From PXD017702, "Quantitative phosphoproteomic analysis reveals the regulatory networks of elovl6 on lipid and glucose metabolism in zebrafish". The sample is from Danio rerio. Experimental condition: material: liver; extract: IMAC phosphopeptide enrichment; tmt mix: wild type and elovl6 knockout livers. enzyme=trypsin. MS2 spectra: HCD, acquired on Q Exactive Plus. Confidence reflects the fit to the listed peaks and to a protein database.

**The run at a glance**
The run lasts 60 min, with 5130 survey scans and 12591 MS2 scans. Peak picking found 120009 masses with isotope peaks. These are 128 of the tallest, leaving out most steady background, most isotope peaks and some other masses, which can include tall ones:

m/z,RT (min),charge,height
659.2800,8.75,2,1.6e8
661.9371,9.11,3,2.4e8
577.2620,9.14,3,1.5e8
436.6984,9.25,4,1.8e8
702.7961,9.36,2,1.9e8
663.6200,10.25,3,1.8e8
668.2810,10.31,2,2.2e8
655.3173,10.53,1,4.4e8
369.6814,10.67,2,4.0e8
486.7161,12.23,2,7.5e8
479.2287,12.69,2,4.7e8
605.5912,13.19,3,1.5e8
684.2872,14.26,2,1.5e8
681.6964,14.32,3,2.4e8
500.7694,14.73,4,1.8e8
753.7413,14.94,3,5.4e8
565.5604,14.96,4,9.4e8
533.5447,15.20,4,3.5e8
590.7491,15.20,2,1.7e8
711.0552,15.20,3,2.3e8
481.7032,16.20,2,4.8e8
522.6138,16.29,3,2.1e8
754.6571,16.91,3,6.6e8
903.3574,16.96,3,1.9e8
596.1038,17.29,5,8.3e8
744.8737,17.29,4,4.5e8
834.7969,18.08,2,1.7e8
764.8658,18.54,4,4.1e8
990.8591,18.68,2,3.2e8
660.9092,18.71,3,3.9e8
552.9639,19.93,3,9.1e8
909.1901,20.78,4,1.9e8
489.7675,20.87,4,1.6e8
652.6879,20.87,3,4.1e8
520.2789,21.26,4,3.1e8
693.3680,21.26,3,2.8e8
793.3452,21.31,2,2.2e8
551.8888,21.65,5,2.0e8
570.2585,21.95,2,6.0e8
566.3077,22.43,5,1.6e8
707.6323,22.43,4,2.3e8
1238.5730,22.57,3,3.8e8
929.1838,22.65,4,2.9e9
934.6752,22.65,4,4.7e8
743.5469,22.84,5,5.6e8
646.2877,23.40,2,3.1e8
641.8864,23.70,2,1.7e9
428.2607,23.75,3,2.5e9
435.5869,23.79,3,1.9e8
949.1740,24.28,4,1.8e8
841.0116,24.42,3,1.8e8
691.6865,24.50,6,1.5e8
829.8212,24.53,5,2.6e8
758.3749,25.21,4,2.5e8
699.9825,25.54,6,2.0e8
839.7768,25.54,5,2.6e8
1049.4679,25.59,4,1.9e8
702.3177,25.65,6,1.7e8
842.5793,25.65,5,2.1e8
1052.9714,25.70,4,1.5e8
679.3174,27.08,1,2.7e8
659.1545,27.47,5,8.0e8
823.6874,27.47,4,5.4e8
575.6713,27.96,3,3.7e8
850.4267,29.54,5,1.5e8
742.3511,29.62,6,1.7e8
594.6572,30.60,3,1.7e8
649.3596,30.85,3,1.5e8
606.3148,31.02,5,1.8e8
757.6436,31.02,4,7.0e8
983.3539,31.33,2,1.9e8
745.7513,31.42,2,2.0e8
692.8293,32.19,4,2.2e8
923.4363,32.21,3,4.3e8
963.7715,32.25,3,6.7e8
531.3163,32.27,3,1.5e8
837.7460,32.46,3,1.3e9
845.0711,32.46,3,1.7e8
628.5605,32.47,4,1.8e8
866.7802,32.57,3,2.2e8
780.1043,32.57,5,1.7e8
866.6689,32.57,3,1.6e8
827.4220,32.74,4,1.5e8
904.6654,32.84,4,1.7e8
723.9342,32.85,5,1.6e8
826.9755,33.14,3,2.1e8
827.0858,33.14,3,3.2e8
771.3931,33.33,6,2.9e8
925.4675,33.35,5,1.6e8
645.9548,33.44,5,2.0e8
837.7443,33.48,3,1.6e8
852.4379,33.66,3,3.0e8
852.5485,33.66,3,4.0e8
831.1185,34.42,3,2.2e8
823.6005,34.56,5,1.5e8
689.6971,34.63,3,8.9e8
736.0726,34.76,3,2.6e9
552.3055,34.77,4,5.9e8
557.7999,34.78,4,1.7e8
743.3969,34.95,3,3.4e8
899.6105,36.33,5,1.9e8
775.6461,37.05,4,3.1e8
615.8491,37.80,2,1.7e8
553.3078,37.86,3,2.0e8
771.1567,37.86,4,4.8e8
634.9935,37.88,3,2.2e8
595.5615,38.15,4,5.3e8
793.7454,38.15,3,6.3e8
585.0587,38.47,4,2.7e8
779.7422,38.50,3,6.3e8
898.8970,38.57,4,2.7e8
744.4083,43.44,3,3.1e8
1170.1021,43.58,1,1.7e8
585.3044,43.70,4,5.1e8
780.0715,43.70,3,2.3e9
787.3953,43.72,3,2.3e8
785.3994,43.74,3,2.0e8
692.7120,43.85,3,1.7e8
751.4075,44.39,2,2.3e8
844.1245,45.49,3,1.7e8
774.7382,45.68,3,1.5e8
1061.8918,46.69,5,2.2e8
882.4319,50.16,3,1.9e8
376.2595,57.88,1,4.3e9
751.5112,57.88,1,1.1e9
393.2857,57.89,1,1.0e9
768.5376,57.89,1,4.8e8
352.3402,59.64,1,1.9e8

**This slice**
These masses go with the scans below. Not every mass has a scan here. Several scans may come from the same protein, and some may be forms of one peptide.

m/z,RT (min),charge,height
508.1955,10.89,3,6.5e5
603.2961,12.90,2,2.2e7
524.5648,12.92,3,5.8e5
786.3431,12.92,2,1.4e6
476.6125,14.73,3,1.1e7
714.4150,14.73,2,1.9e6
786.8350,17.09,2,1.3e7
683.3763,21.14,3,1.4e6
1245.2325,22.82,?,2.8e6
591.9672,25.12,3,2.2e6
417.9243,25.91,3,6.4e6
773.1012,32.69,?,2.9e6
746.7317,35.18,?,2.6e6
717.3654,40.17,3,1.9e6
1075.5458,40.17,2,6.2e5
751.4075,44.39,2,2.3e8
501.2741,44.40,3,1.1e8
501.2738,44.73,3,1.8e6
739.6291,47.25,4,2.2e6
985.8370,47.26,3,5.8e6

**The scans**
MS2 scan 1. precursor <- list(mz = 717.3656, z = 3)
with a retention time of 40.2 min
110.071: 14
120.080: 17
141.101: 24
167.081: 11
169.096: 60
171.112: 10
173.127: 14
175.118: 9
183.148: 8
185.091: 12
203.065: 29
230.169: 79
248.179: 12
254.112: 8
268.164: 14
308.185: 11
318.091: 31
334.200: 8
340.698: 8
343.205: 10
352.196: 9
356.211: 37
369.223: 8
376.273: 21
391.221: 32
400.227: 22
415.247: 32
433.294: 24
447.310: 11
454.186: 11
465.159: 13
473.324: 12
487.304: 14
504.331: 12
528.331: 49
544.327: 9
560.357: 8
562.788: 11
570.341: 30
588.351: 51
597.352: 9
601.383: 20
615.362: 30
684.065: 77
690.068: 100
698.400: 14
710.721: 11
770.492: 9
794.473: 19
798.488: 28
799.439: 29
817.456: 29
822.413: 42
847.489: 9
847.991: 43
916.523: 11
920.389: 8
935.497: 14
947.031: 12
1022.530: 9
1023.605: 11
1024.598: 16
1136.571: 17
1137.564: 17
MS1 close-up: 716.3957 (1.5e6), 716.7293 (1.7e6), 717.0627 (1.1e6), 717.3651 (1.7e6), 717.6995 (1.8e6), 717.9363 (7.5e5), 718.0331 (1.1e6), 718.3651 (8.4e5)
Labelled peaks: y5 (920.389); b3 +(tmt)-GGA (415.247); b4 +I (528.331); b5 +S (615.362); b7 +TT (817.456); b8 +V (916.523); b12²⁺ (794.473); y2-H3PO4 (203.065); y3-H3PO4 (318.091); y4-H3PO4 (465.159); y5-H3PO4 (822.413); y6-H3PO4 (935.497); y7-H3PO4 (1022.530); y8-H3PO4 (1136.571); b5-H2O (597.352); b6-H2O (698.400); b7-H2O (799.439); imm(F) (120.080); whole tag (230.169)
Candidates:
- (tmt)-GGAISTTVNSIK(tmt)FDS(ph)D - high, 99%
Source protein: Nucleolar and coiled-body phosphoprotein 1 isoform X2 (nolc1, A0AB32T3A9)

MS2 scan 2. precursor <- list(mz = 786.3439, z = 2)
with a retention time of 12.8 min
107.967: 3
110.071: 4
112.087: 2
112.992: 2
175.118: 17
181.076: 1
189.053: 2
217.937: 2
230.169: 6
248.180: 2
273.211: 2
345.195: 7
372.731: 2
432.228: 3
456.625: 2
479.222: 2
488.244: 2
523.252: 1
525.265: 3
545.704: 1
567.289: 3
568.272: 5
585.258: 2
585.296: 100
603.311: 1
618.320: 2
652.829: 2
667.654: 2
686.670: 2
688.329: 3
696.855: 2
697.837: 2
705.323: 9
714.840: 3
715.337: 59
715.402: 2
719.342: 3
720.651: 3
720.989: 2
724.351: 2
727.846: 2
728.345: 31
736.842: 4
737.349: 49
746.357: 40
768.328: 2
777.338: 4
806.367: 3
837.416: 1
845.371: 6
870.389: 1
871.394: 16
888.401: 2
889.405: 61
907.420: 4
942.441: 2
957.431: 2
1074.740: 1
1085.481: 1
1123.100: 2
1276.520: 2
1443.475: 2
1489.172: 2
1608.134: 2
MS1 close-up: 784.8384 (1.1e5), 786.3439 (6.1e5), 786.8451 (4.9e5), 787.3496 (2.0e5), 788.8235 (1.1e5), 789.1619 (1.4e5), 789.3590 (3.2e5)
Labelled peaks: y1 +R (175.118); y4 +PSE (488.244); y5 +P (585.296); b1 +(tmt)-D (345.195); b2 +S (432.228); b5 +SGE (705.323); b6 +T (806.367); y5-H2O (567.289); y5-NH3 (568.272); b7-H3PO4 (889.405); p-H3PO4²⁺ (737.349); p-H2O²⁺ (777.338); imm(R-NH3) (112.087); whole tag (230.169)
Candidates:
- (tmt)-DSSGETT(ph)PPSER - high, 98%
Source protein: Histone deacetylase (hdac5, A0A8M3AQU0)

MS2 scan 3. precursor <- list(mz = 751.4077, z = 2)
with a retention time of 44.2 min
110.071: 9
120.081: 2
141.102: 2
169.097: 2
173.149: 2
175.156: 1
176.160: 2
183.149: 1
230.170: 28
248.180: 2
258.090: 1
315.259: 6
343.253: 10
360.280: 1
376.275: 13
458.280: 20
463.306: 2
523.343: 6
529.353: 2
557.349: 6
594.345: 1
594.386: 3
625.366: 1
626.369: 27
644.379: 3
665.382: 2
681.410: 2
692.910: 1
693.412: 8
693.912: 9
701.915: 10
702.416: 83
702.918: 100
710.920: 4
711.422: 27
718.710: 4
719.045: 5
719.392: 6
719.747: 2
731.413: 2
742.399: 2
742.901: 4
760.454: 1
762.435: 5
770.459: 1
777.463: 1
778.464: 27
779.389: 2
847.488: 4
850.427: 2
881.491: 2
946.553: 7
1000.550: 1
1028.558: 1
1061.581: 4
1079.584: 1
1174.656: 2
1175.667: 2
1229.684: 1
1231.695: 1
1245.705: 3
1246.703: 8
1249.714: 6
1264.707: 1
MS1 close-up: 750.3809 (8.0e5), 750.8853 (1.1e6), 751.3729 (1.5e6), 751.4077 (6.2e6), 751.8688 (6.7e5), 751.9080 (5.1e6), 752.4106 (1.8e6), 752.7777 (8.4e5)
Labelled peaks: y1 +K(tmt) (376.275); y2 +F (523.343); y3 +A (594.386); y4 +S (681.410); y5 +P (778.464); b1 +(tmt)-I (343.253); b2 +D (458.280); b3 +V (557.349); y5-H2O (760.454); y6-H3PO4 (847.488); y7-H3PO4 (946.553); y8-H3PO4 (1061.581); b4-H3PO4 (626.369); b7-H3PO4 (881.491); b8-H3PO4 (1028.558); a1 (315.259); a3 (529.353); p-H3PO4²⁺ (702.416); p-H2O²⁺ (742.399); imm(F) (120.081); whole tag (230.170); p-H3PO4²⁺ iso1 (702.918)
Candidates:
- (tmt)-IDVS(ph)PSAFK(tmt) - high, 99%
Source protein: Thyroid hormone receptor-associated protein 3b isoform X1 (thrap3b, A0AB32TCL0)

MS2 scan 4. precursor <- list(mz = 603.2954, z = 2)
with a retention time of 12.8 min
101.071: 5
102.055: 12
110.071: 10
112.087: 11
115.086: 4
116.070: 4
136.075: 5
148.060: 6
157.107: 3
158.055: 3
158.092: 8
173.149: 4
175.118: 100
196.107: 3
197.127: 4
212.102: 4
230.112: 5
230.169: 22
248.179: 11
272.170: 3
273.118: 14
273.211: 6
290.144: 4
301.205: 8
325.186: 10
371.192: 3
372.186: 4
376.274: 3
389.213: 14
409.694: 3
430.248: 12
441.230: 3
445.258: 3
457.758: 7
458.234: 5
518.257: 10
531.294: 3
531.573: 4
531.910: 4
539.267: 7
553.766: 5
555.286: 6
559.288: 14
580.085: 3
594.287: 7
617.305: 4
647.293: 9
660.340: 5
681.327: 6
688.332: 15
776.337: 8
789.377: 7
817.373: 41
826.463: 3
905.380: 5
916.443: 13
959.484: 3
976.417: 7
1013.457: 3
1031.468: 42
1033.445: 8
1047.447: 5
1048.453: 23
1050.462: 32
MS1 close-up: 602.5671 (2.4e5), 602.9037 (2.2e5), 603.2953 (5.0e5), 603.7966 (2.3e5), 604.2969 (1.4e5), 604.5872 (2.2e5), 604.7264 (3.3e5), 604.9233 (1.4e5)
Labelled peaks: y1 +R (175.118); y2 +D (290.144); y3 +V (389.213); y4 +E (518.257); y5 +E (647.293); y6 +E (776.337); y7 +E (905.380); b1 +(tmt)-A (301.205); b2 +E (430.248); b3 +E (559.288); b4 +E (688.332); b5 +E (817.373); b6 +V (916.443); b7 +D (1031.468); y1-H2O (157.107); y1-NH3 (158.092); y2-NH3 (273.118); y3-NH3 (372.186); b7-H2O (1013.457); a1 (273.211); a3 (531.294); a4 (660.340); a5 (789.377); p-H2O²⁺ (594.287); imm(E) (102.055); imm(R-NH3) (112.087); whole tag (230.169)
Candidates:
- (tmt)-AEEEEVDR - high, 99%
Source protein: Splicing factor 3B subunit 2 (sf3b2, A7YT51)

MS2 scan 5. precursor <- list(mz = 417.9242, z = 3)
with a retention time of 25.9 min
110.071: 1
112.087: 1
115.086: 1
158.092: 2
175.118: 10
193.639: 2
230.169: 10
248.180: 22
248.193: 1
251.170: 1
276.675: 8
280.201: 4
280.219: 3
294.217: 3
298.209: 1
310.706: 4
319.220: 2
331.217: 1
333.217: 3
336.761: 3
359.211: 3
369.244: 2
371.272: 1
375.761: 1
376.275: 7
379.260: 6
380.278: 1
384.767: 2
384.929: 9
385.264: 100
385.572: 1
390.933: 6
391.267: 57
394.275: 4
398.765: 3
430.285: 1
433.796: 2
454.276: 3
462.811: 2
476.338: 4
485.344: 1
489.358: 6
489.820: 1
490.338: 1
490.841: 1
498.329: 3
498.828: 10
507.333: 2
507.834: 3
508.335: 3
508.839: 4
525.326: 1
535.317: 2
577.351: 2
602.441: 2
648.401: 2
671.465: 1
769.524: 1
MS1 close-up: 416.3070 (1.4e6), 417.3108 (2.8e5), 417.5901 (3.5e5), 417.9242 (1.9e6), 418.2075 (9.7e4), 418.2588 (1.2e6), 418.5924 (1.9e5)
Labelled peaks: no ion series assigned
Candidates: unknown

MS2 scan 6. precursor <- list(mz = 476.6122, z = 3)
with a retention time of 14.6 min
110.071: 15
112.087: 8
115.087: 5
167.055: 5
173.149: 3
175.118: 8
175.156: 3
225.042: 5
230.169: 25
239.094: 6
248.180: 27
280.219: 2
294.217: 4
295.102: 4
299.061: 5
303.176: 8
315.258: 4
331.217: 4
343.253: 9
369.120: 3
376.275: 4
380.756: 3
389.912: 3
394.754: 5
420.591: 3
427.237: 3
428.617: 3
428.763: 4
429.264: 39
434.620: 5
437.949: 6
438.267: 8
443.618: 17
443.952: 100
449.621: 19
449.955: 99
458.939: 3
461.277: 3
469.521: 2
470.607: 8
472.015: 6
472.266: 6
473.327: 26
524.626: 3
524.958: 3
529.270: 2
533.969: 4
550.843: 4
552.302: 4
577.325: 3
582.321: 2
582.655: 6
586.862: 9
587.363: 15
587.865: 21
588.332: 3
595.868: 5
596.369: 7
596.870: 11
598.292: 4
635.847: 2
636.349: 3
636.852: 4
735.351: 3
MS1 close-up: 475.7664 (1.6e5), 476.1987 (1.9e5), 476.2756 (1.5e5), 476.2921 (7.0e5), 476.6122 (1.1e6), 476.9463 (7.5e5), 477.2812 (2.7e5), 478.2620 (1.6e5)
Labelled peaks: y1 +K(tmt) (376.275); y2 +P (473.327); b1²⁺ +(tmt)-K(tmt) (294.217); b4²⁺ +SGG (394.754); b5-H3PO4²⁺ (429.264); p-H3PO4³⁺ (443.952); p-H2O³⁺ (470.607); whole tag (230.169)
Candidates:
- (tmt)-K(tmt)SGGS(ph)PK(tmt) - fairly high, 90%
Source protein: Thyroid hormone receptor-associated protein 3b isoform X1 (thrap3b, A0AB32TCL0)

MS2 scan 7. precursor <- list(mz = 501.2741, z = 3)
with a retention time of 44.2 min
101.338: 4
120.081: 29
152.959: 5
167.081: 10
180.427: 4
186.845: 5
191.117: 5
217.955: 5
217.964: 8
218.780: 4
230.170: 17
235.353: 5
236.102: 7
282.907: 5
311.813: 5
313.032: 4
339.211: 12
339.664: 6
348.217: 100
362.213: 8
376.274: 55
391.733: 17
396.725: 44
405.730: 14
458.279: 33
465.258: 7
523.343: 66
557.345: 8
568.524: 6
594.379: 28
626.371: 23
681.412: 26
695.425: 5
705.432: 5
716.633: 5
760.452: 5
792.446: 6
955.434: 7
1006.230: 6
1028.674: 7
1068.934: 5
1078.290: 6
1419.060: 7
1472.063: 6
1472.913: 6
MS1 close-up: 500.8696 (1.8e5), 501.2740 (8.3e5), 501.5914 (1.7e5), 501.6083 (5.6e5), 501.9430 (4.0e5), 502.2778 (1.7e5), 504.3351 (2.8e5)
The same neutral mass as scan 3, at another charge and at about the same time. Shared peaks include scan 3's b2, b3, y1, y2, y3 and y4.
Labelled peaks: y1 +K(tmt) (376.274); y2 +F (523.343); y3 +A (594.379); y4 +S (681.412); b2 +(tmt)-ID (458.279); b3 +V (557.345); y5-H2O (760.452); b4-H3PO4 (626.371); imm(F) (120.081); whole tag (230.170)
Candidates:
- (tmt)-IDVS(ph)PSAFK(tmt) - high, 99%
Source protein: Thyroid hormone receptor-associated protein 3b isoform X1 (thrap3b, A0AB32TCL0)

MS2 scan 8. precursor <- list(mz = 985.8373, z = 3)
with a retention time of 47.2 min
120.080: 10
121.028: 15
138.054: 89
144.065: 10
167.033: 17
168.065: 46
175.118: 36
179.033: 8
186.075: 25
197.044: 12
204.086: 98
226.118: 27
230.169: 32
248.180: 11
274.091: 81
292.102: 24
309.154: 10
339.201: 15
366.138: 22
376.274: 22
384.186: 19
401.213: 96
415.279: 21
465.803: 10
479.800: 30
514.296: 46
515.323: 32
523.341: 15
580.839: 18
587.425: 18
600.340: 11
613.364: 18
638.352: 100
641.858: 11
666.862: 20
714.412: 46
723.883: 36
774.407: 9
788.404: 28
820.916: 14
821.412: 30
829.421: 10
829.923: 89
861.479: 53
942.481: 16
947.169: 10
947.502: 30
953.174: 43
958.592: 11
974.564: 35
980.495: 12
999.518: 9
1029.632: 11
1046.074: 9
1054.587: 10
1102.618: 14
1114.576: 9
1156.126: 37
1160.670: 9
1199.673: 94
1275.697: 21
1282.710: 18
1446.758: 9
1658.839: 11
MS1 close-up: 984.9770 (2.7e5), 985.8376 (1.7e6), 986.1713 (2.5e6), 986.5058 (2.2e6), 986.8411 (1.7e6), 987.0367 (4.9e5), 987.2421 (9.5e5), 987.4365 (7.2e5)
Labelled peaks: y1 +R (175.118); y3 +PE (401.213); y4 +L (514.296); y5 +V (613.364); y6 +T (714.412); y7 +F (861.479); y8 +L (974.564); y9 +Q (1102.618); y10 +P (1199.673); y10²⁺ (600.340); b1 +(tmt)-K(tmt) (587.425); b3²⁺ +IE (415.279); b4 +E (958.592); b4²⁺ (479.800); b5 +A (1029.632); b5²⁺ (515.323); b6 +M (1160.670); b6²⁺ (580.839); b7 +D (1275.697); b7²⁺ (638.352); b8²⁺ +G (666.862); b9 +N (1446.758); b9²⁺ (723.883); b10²⁺ +E (788.404); y3-NH3 (384.186); y11-H3PO4 (1282.710); y11-H3PO4²⁺ (641.858); b11-H3PO4 (1658.839); b11-H3PO4²⁺ (829.923); b13-H3PO4²⁺ (942.481); p-H3PO4³⁺ (953.174); int. PQ (226.118); int. PQL (339.201); imm(F) (120.080); whole tag (230.169)
Candidates:
- (tmt)-K(tmt)IEEAMDGNET(ph)PQLFTVLPER - high, 99%
Source protein: Splicing factor 3B subunit 2 (sf3b2, A7YT51)

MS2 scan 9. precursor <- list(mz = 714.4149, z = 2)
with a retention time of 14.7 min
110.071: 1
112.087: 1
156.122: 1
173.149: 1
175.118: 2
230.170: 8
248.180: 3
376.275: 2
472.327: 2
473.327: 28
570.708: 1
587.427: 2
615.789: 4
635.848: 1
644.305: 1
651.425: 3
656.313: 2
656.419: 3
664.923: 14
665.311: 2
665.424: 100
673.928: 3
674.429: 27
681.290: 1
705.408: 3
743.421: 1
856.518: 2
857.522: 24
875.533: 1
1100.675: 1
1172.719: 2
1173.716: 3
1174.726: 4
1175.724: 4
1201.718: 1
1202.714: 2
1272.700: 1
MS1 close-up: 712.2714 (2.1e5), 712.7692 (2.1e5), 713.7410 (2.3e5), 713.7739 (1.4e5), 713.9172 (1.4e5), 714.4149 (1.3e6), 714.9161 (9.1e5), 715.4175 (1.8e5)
Labelled peaks: y1 +K(tmt) (376.275); y2 +P (473.327); b1 +(tmt)-K(tmt) (587.427); y6-H3PO4 (743.421); b5-H3PO4 (857.522); p-H3PO4²⁺ (665.424); p-H2O²⁺ (705.408); whole tag (230.170)
Candidates:
- (tmt)-K(tmt)SGGS(ph)PK(tmt) - fairly high, 85%
- (tmt)-K(tmt)S(ph)GGSPK(tmt) - very low, 10%
The site of the modification is ambiguous.
Source protein: Thyroid hormone receptor-associated protein 3b isoform X1 (thrap3b, A0AB32TCL0)

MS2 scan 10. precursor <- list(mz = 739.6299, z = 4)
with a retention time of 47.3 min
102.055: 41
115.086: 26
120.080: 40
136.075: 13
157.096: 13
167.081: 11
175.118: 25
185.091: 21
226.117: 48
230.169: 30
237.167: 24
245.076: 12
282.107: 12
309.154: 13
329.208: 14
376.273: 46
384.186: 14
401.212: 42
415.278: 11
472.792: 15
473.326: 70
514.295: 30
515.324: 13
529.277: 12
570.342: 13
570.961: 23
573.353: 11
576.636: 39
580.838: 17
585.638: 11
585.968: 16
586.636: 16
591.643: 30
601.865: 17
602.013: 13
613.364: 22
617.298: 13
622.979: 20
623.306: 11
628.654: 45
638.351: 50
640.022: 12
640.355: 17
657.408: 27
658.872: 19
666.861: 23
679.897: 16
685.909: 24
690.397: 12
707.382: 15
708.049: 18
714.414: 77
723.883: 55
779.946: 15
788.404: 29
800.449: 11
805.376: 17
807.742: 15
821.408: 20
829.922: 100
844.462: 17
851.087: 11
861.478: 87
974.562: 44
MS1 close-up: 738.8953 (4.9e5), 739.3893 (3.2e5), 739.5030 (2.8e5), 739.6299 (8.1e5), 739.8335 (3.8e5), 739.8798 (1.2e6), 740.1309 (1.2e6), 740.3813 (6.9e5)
Same neutral mass as scan 8, in a different charge state and at about the same time. The peaks in common include scan 8's b10²⁺, y1, y3, y4, y5, y6, y7 and y8.
Labelled peaks: y1 +R (175.118); y3 +PE (401.212); y4 +L (514.295); y5 +V (613.364); y6 +T (714.414); y7 +F (861.478); y8 +L (974.562); b3²⁺ +(tmt)-K(tmt)IE (415.278); b5²⁺ +EA (515.324); b6²⁺ +M (580.838); b7²⁺ +D (638.351); b8²⁺ +G (666.861); b9²⁺ +N (723.883); b10²⁺ +E (788.404); y3-NH3 (384.186); b11-H3PO4²⁺ (829.922); int. PQ (226.117); imm(E) (102.055); imm(F) (120.080); whole tag (230.169)
Candidates:
- (tmt)-K(tmt)IEEAMDGNET(ph)PQLFTVLPER - high, 99%
Source protein: Splicing factor 3B subunit 2 (sf3b2, A7YT51)

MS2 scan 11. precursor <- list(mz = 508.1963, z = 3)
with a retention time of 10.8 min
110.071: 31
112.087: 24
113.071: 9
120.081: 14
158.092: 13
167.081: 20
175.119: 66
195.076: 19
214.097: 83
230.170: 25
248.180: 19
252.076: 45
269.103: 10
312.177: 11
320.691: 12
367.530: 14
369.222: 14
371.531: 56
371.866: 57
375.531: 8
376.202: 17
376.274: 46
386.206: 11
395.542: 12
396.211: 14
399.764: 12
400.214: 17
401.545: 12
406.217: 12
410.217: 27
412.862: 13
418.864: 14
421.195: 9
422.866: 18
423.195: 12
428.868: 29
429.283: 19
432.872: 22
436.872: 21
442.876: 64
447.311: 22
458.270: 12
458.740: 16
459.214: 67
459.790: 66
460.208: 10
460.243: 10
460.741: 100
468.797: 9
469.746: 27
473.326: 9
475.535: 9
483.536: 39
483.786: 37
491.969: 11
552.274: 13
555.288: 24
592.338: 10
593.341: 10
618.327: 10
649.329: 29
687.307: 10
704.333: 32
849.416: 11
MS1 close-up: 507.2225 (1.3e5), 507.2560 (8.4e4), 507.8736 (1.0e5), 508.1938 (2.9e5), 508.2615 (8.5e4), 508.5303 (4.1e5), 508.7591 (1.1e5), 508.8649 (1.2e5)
Labelled peaks: no ion series assigned
Candidates: unassigned

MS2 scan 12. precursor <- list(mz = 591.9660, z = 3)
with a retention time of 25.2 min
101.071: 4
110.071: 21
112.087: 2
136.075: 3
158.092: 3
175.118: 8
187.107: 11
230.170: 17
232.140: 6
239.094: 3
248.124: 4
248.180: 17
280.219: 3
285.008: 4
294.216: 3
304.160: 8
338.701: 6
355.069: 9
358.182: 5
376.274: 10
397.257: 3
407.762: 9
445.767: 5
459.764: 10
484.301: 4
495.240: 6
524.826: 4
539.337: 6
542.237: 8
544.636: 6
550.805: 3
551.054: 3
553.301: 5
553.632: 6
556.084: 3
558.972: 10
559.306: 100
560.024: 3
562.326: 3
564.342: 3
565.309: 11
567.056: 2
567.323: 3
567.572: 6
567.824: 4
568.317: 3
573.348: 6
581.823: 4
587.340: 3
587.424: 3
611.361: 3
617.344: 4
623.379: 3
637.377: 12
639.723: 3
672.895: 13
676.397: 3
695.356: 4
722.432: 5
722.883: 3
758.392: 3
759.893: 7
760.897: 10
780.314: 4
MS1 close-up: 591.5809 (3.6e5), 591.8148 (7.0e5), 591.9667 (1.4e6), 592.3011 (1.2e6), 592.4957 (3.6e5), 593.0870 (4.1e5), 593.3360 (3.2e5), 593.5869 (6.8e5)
Labelled peaks: y1 +R (175.118); y2 +G (232.140); b1 +(tmt)-K(tmt) (587.424); b1²⁺ (294.216); b4²⁺ +GC(cam)N (459.764); b6²⁺ +PF (581.823); b7²⁺ +A (617.344); y1-NH3 (158.092); y7-H3PO4 (758.392); b9-H3PO4²⁺ (722.883); p-H3PO4³⁺ (559.306); imm(Q) (101.071); imm(R-NH3) (112.087); whole tag (230.170)
Candidates:
- (tmt)-K(tmt)GC(cam)NPFAQT(ph)GR - high, 99%
Source protein: Rhophilin-2 (rhpn2, Q6TNR1)

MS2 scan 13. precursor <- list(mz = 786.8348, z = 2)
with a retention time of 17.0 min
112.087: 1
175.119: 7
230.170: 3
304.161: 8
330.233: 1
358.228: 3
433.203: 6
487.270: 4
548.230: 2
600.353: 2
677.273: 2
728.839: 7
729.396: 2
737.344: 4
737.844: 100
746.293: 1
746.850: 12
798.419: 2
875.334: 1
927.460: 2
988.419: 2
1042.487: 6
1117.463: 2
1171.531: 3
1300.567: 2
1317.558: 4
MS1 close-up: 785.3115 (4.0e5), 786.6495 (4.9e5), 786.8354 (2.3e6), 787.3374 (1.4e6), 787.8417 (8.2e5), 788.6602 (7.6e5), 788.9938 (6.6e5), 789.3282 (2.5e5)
Labelled peaks: y1 +R (175.119); y2 +E (304.161); y3 +E (433.203); y4 +D (548.230); y5 +E (677.273); b1 +(tmt)-Q (358.228); b2 +E (487.270); b3 +L (600.353); b4 +E (729.396); y6-H3PO4 (746.293); y7-H3PO4 (875.334); y8-H3PO4 (988.419); y9-H3PO4 (1117.463); b5-H3PO4 (798.419); b6-H3PO4 (927.460); b7-H3PO4 (1042.487); b8-H3PO4 (1171.531); b9-H3PO4 (1300.567); a1 (330.233); p-H3PO4²⁺ (737.844); imm(R-NH3) (112.087); whole tag (230.170)
Candidates:
- (tmt)-QELES(ph)EDEER - high, 99%
Source protein: Cysteine-rich protein 2-binding protein (kat14, Q1LXR5)

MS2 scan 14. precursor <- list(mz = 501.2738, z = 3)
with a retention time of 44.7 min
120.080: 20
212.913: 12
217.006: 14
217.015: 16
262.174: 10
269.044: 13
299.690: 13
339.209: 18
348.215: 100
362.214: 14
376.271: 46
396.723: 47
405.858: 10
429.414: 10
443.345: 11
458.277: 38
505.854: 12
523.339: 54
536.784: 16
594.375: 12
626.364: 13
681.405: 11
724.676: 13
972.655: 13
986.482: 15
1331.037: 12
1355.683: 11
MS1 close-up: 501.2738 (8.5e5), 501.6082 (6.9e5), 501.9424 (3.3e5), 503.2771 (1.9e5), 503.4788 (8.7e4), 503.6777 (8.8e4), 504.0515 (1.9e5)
The same precursor as scan 7. Shared peaks include that scan's b2, y1, y2, y3 and y4.
Labelled peaks: y1 +K(tmt) (376.271); y2 +F (523.339); y2²⁺ (262.174); y3 +A (594.375); y4 +S (681.405); b2 +(tmt)-ID (458.277); b4-H3PO4 (626.364); imm(F) (120.080)
Candidates:
- (tmt)-IDVS(ph)PSAFK(tmt) - high, 99%
Source protein: Thyroid hormone receptor-associated protein 3b isoform X1 (thrap3b, A0AB32TCL0)

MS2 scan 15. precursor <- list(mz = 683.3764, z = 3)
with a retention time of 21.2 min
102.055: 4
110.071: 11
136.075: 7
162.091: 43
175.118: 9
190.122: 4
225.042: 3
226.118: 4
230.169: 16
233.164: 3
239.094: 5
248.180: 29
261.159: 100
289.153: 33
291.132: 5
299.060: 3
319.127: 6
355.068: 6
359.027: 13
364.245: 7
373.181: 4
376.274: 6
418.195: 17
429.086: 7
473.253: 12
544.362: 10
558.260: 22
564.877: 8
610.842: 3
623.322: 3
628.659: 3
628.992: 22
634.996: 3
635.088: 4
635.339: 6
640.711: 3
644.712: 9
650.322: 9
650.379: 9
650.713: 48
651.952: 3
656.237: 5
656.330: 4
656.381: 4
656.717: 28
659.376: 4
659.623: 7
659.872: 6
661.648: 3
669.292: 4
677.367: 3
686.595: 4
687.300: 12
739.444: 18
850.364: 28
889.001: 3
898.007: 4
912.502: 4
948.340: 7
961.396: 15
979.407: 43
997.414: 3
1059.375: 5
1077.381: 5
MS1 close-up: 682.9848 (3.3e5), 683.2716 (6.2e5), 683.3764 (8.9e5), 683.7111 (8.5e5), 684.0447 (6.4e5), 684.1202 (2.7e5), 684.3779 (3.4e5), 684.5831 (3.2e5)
Labelled peaks: y1 +K(tmt) (376.274); y3 +PA (544.362); y6²⁺ +K(tmt)NL (564.877); y9²⁺ +PHD (739.444); b3-H3PO4 (473.253); p-H3PO4³⁺ (650.713); p-H2O³⁺ (677.367); imm(H) (110.071); whole tag (230.169)
Candidates:
- (tmt)-SSS(ph)PHDK(tmt)NLPAK(tmt) - very low, 20%
- (tmt)-S(ph)SSPHDK(tmt)NLPAK(tmt) - very low, 5%
The site of the modification is ambiguous.
Source protein: E3 ubiquitin-protein ligase MYCBP2 (mycbp2, F1RD40), if the peptide is right

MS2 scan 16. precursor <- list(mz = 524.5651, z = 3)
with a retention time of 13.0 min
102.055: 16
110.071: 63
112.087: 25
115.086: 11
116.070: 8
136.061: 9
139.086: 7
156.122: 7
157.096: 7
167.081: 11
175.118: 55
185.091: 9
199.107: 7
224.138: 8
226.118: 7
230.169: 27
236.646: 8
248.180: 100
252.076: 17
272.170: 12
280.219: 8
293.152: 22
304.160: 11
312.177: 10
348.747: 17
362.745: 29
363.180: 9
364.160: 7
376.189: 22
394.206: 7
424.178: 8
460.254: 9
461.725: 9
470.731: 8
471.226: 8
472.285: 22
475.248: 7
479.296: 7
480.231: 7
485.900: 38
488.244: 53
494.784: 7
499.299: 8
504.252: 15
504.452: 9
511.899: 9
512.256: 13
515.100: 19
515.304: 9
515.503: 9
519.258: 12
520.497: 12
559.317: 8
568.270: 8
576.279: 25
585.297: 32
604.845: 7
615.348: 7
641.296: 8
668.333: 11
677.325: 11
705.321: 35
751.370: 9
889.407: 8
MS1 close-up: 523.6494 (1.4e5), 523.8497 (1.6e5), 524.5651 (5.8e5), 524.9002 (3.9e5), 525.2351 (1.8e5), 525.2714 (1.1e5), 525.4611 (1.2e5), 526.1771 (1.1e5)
Same neutral mass as scan 2, at another charge and at about the same time. The peaks in common include that scan's b5, y1, y4 and y5.
Labelled peaks: y1 +R (175.118); y2 +E (304.160); y4 +PS (488.244); y5 +P (585.297); y5²⁺ (293.152); b3 +(tmt)-DSS (519.258); b4 +G (576.279); b5 +E (705.321); y5-NH3 (568.270); y6-H3PO4 (668.333); b7-H3PO4 (889.407); a5 (677.325); imm(E) (102.055); imm(R-NH3) (112.087); whole tag (230.169)
Candidates:
- (tmt)-DSSGETT(ph)PPSER - fairly high, 95%
- (tmt)-DSSGET(ph)TPPSER - very low, 5%
The site of the modification is ambiguous.
Source protein: Histone deacetylase (hdac5, A0A8M3AQU0)

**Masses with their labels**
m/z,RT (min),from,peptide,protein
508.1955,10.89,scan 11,not assigned,-
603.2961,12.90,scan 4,(tmt)-AEEEEVDR,sf3b2
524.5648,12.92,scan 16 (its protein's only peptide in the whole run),(tmt)-DSSGETT(ph)PPSER (site uncertain),hdac5 (rests on one peptide)
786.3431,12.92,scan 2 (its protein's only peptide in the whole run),(tmt)-DSSGETT(ph)PPSER,hdac5 (rests on one peptide)
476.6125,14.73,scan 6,(tmt)-K(tmt)SGGS(ph)PK(tmt),thrap3b
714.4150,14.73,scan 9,(tmt)-K(tmt)SGGS(ph)PK(tmt) (site uncertain),thrap3b
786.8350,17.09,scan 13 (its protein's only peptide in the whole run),(tmt)-QELES(ph)EDEER,kat14 (rests on one peptide)
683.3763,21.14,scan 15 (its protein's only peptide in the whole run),(tmt)-SSS(ph)PHDK(tmt)NLPAK(tmt) (only a guess),"mycbp2, if the peptide is right (rests on one peptide)"
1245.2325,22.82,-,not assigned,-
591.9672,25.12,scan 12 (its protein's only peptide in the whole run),(tmt)-K(tmt)GC(cam)NPFAQT(ph)GR,rhpn2 (rests on one peptide)
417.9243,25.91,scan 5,not assigned,-
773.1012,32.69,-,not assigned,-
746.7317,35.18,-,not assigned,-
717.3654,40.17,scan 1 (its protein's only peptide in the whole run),(tmt)-GGAISTTVNSIK(tmt)FDS(ph)D,nolc1 (rests on one peptide)
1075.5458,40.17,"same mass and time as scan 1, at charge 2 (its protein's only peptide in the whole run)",(tmt)-GGAISTTVNSIK(tmt)FDS(ph)D,nolc1 (rests on one peptide)
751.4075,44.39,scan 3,(tmt)-IDVS(ph)PSAFK(tmt),thrap3b
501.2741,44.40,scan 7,(tmt)-IDVS(ph)PSAFK(tmt),thrap3b
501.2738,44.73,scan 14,(tmt)-IDVS(ph)PSAFK(tmt),thrap3b
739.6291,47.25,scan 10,(tmt)-K(tmt)IEEAMDGNET(ph)PQLFTVLPER,sf3b2
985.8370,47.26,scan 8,(tmt)-K(tmt)IEEAMDGNET(ph)PQLFTVLPER,sf3b2

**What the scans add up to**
- Scans 3, 6, 7, 9 and 14: 2 peptides of Thyroid hormone receptor-associated protein 3b isoform X1 (thrap3b, A0AB32TCL0). These scans cover residues 606-614 and 857-863 of its 898 residues.
- Scans 4, 8 and 10: 2 peptides of Splicing factor 3B subunit 2 (sf3b2, A7YT51). These scans cover residues 623-630 and 697-717 of its 825 residues.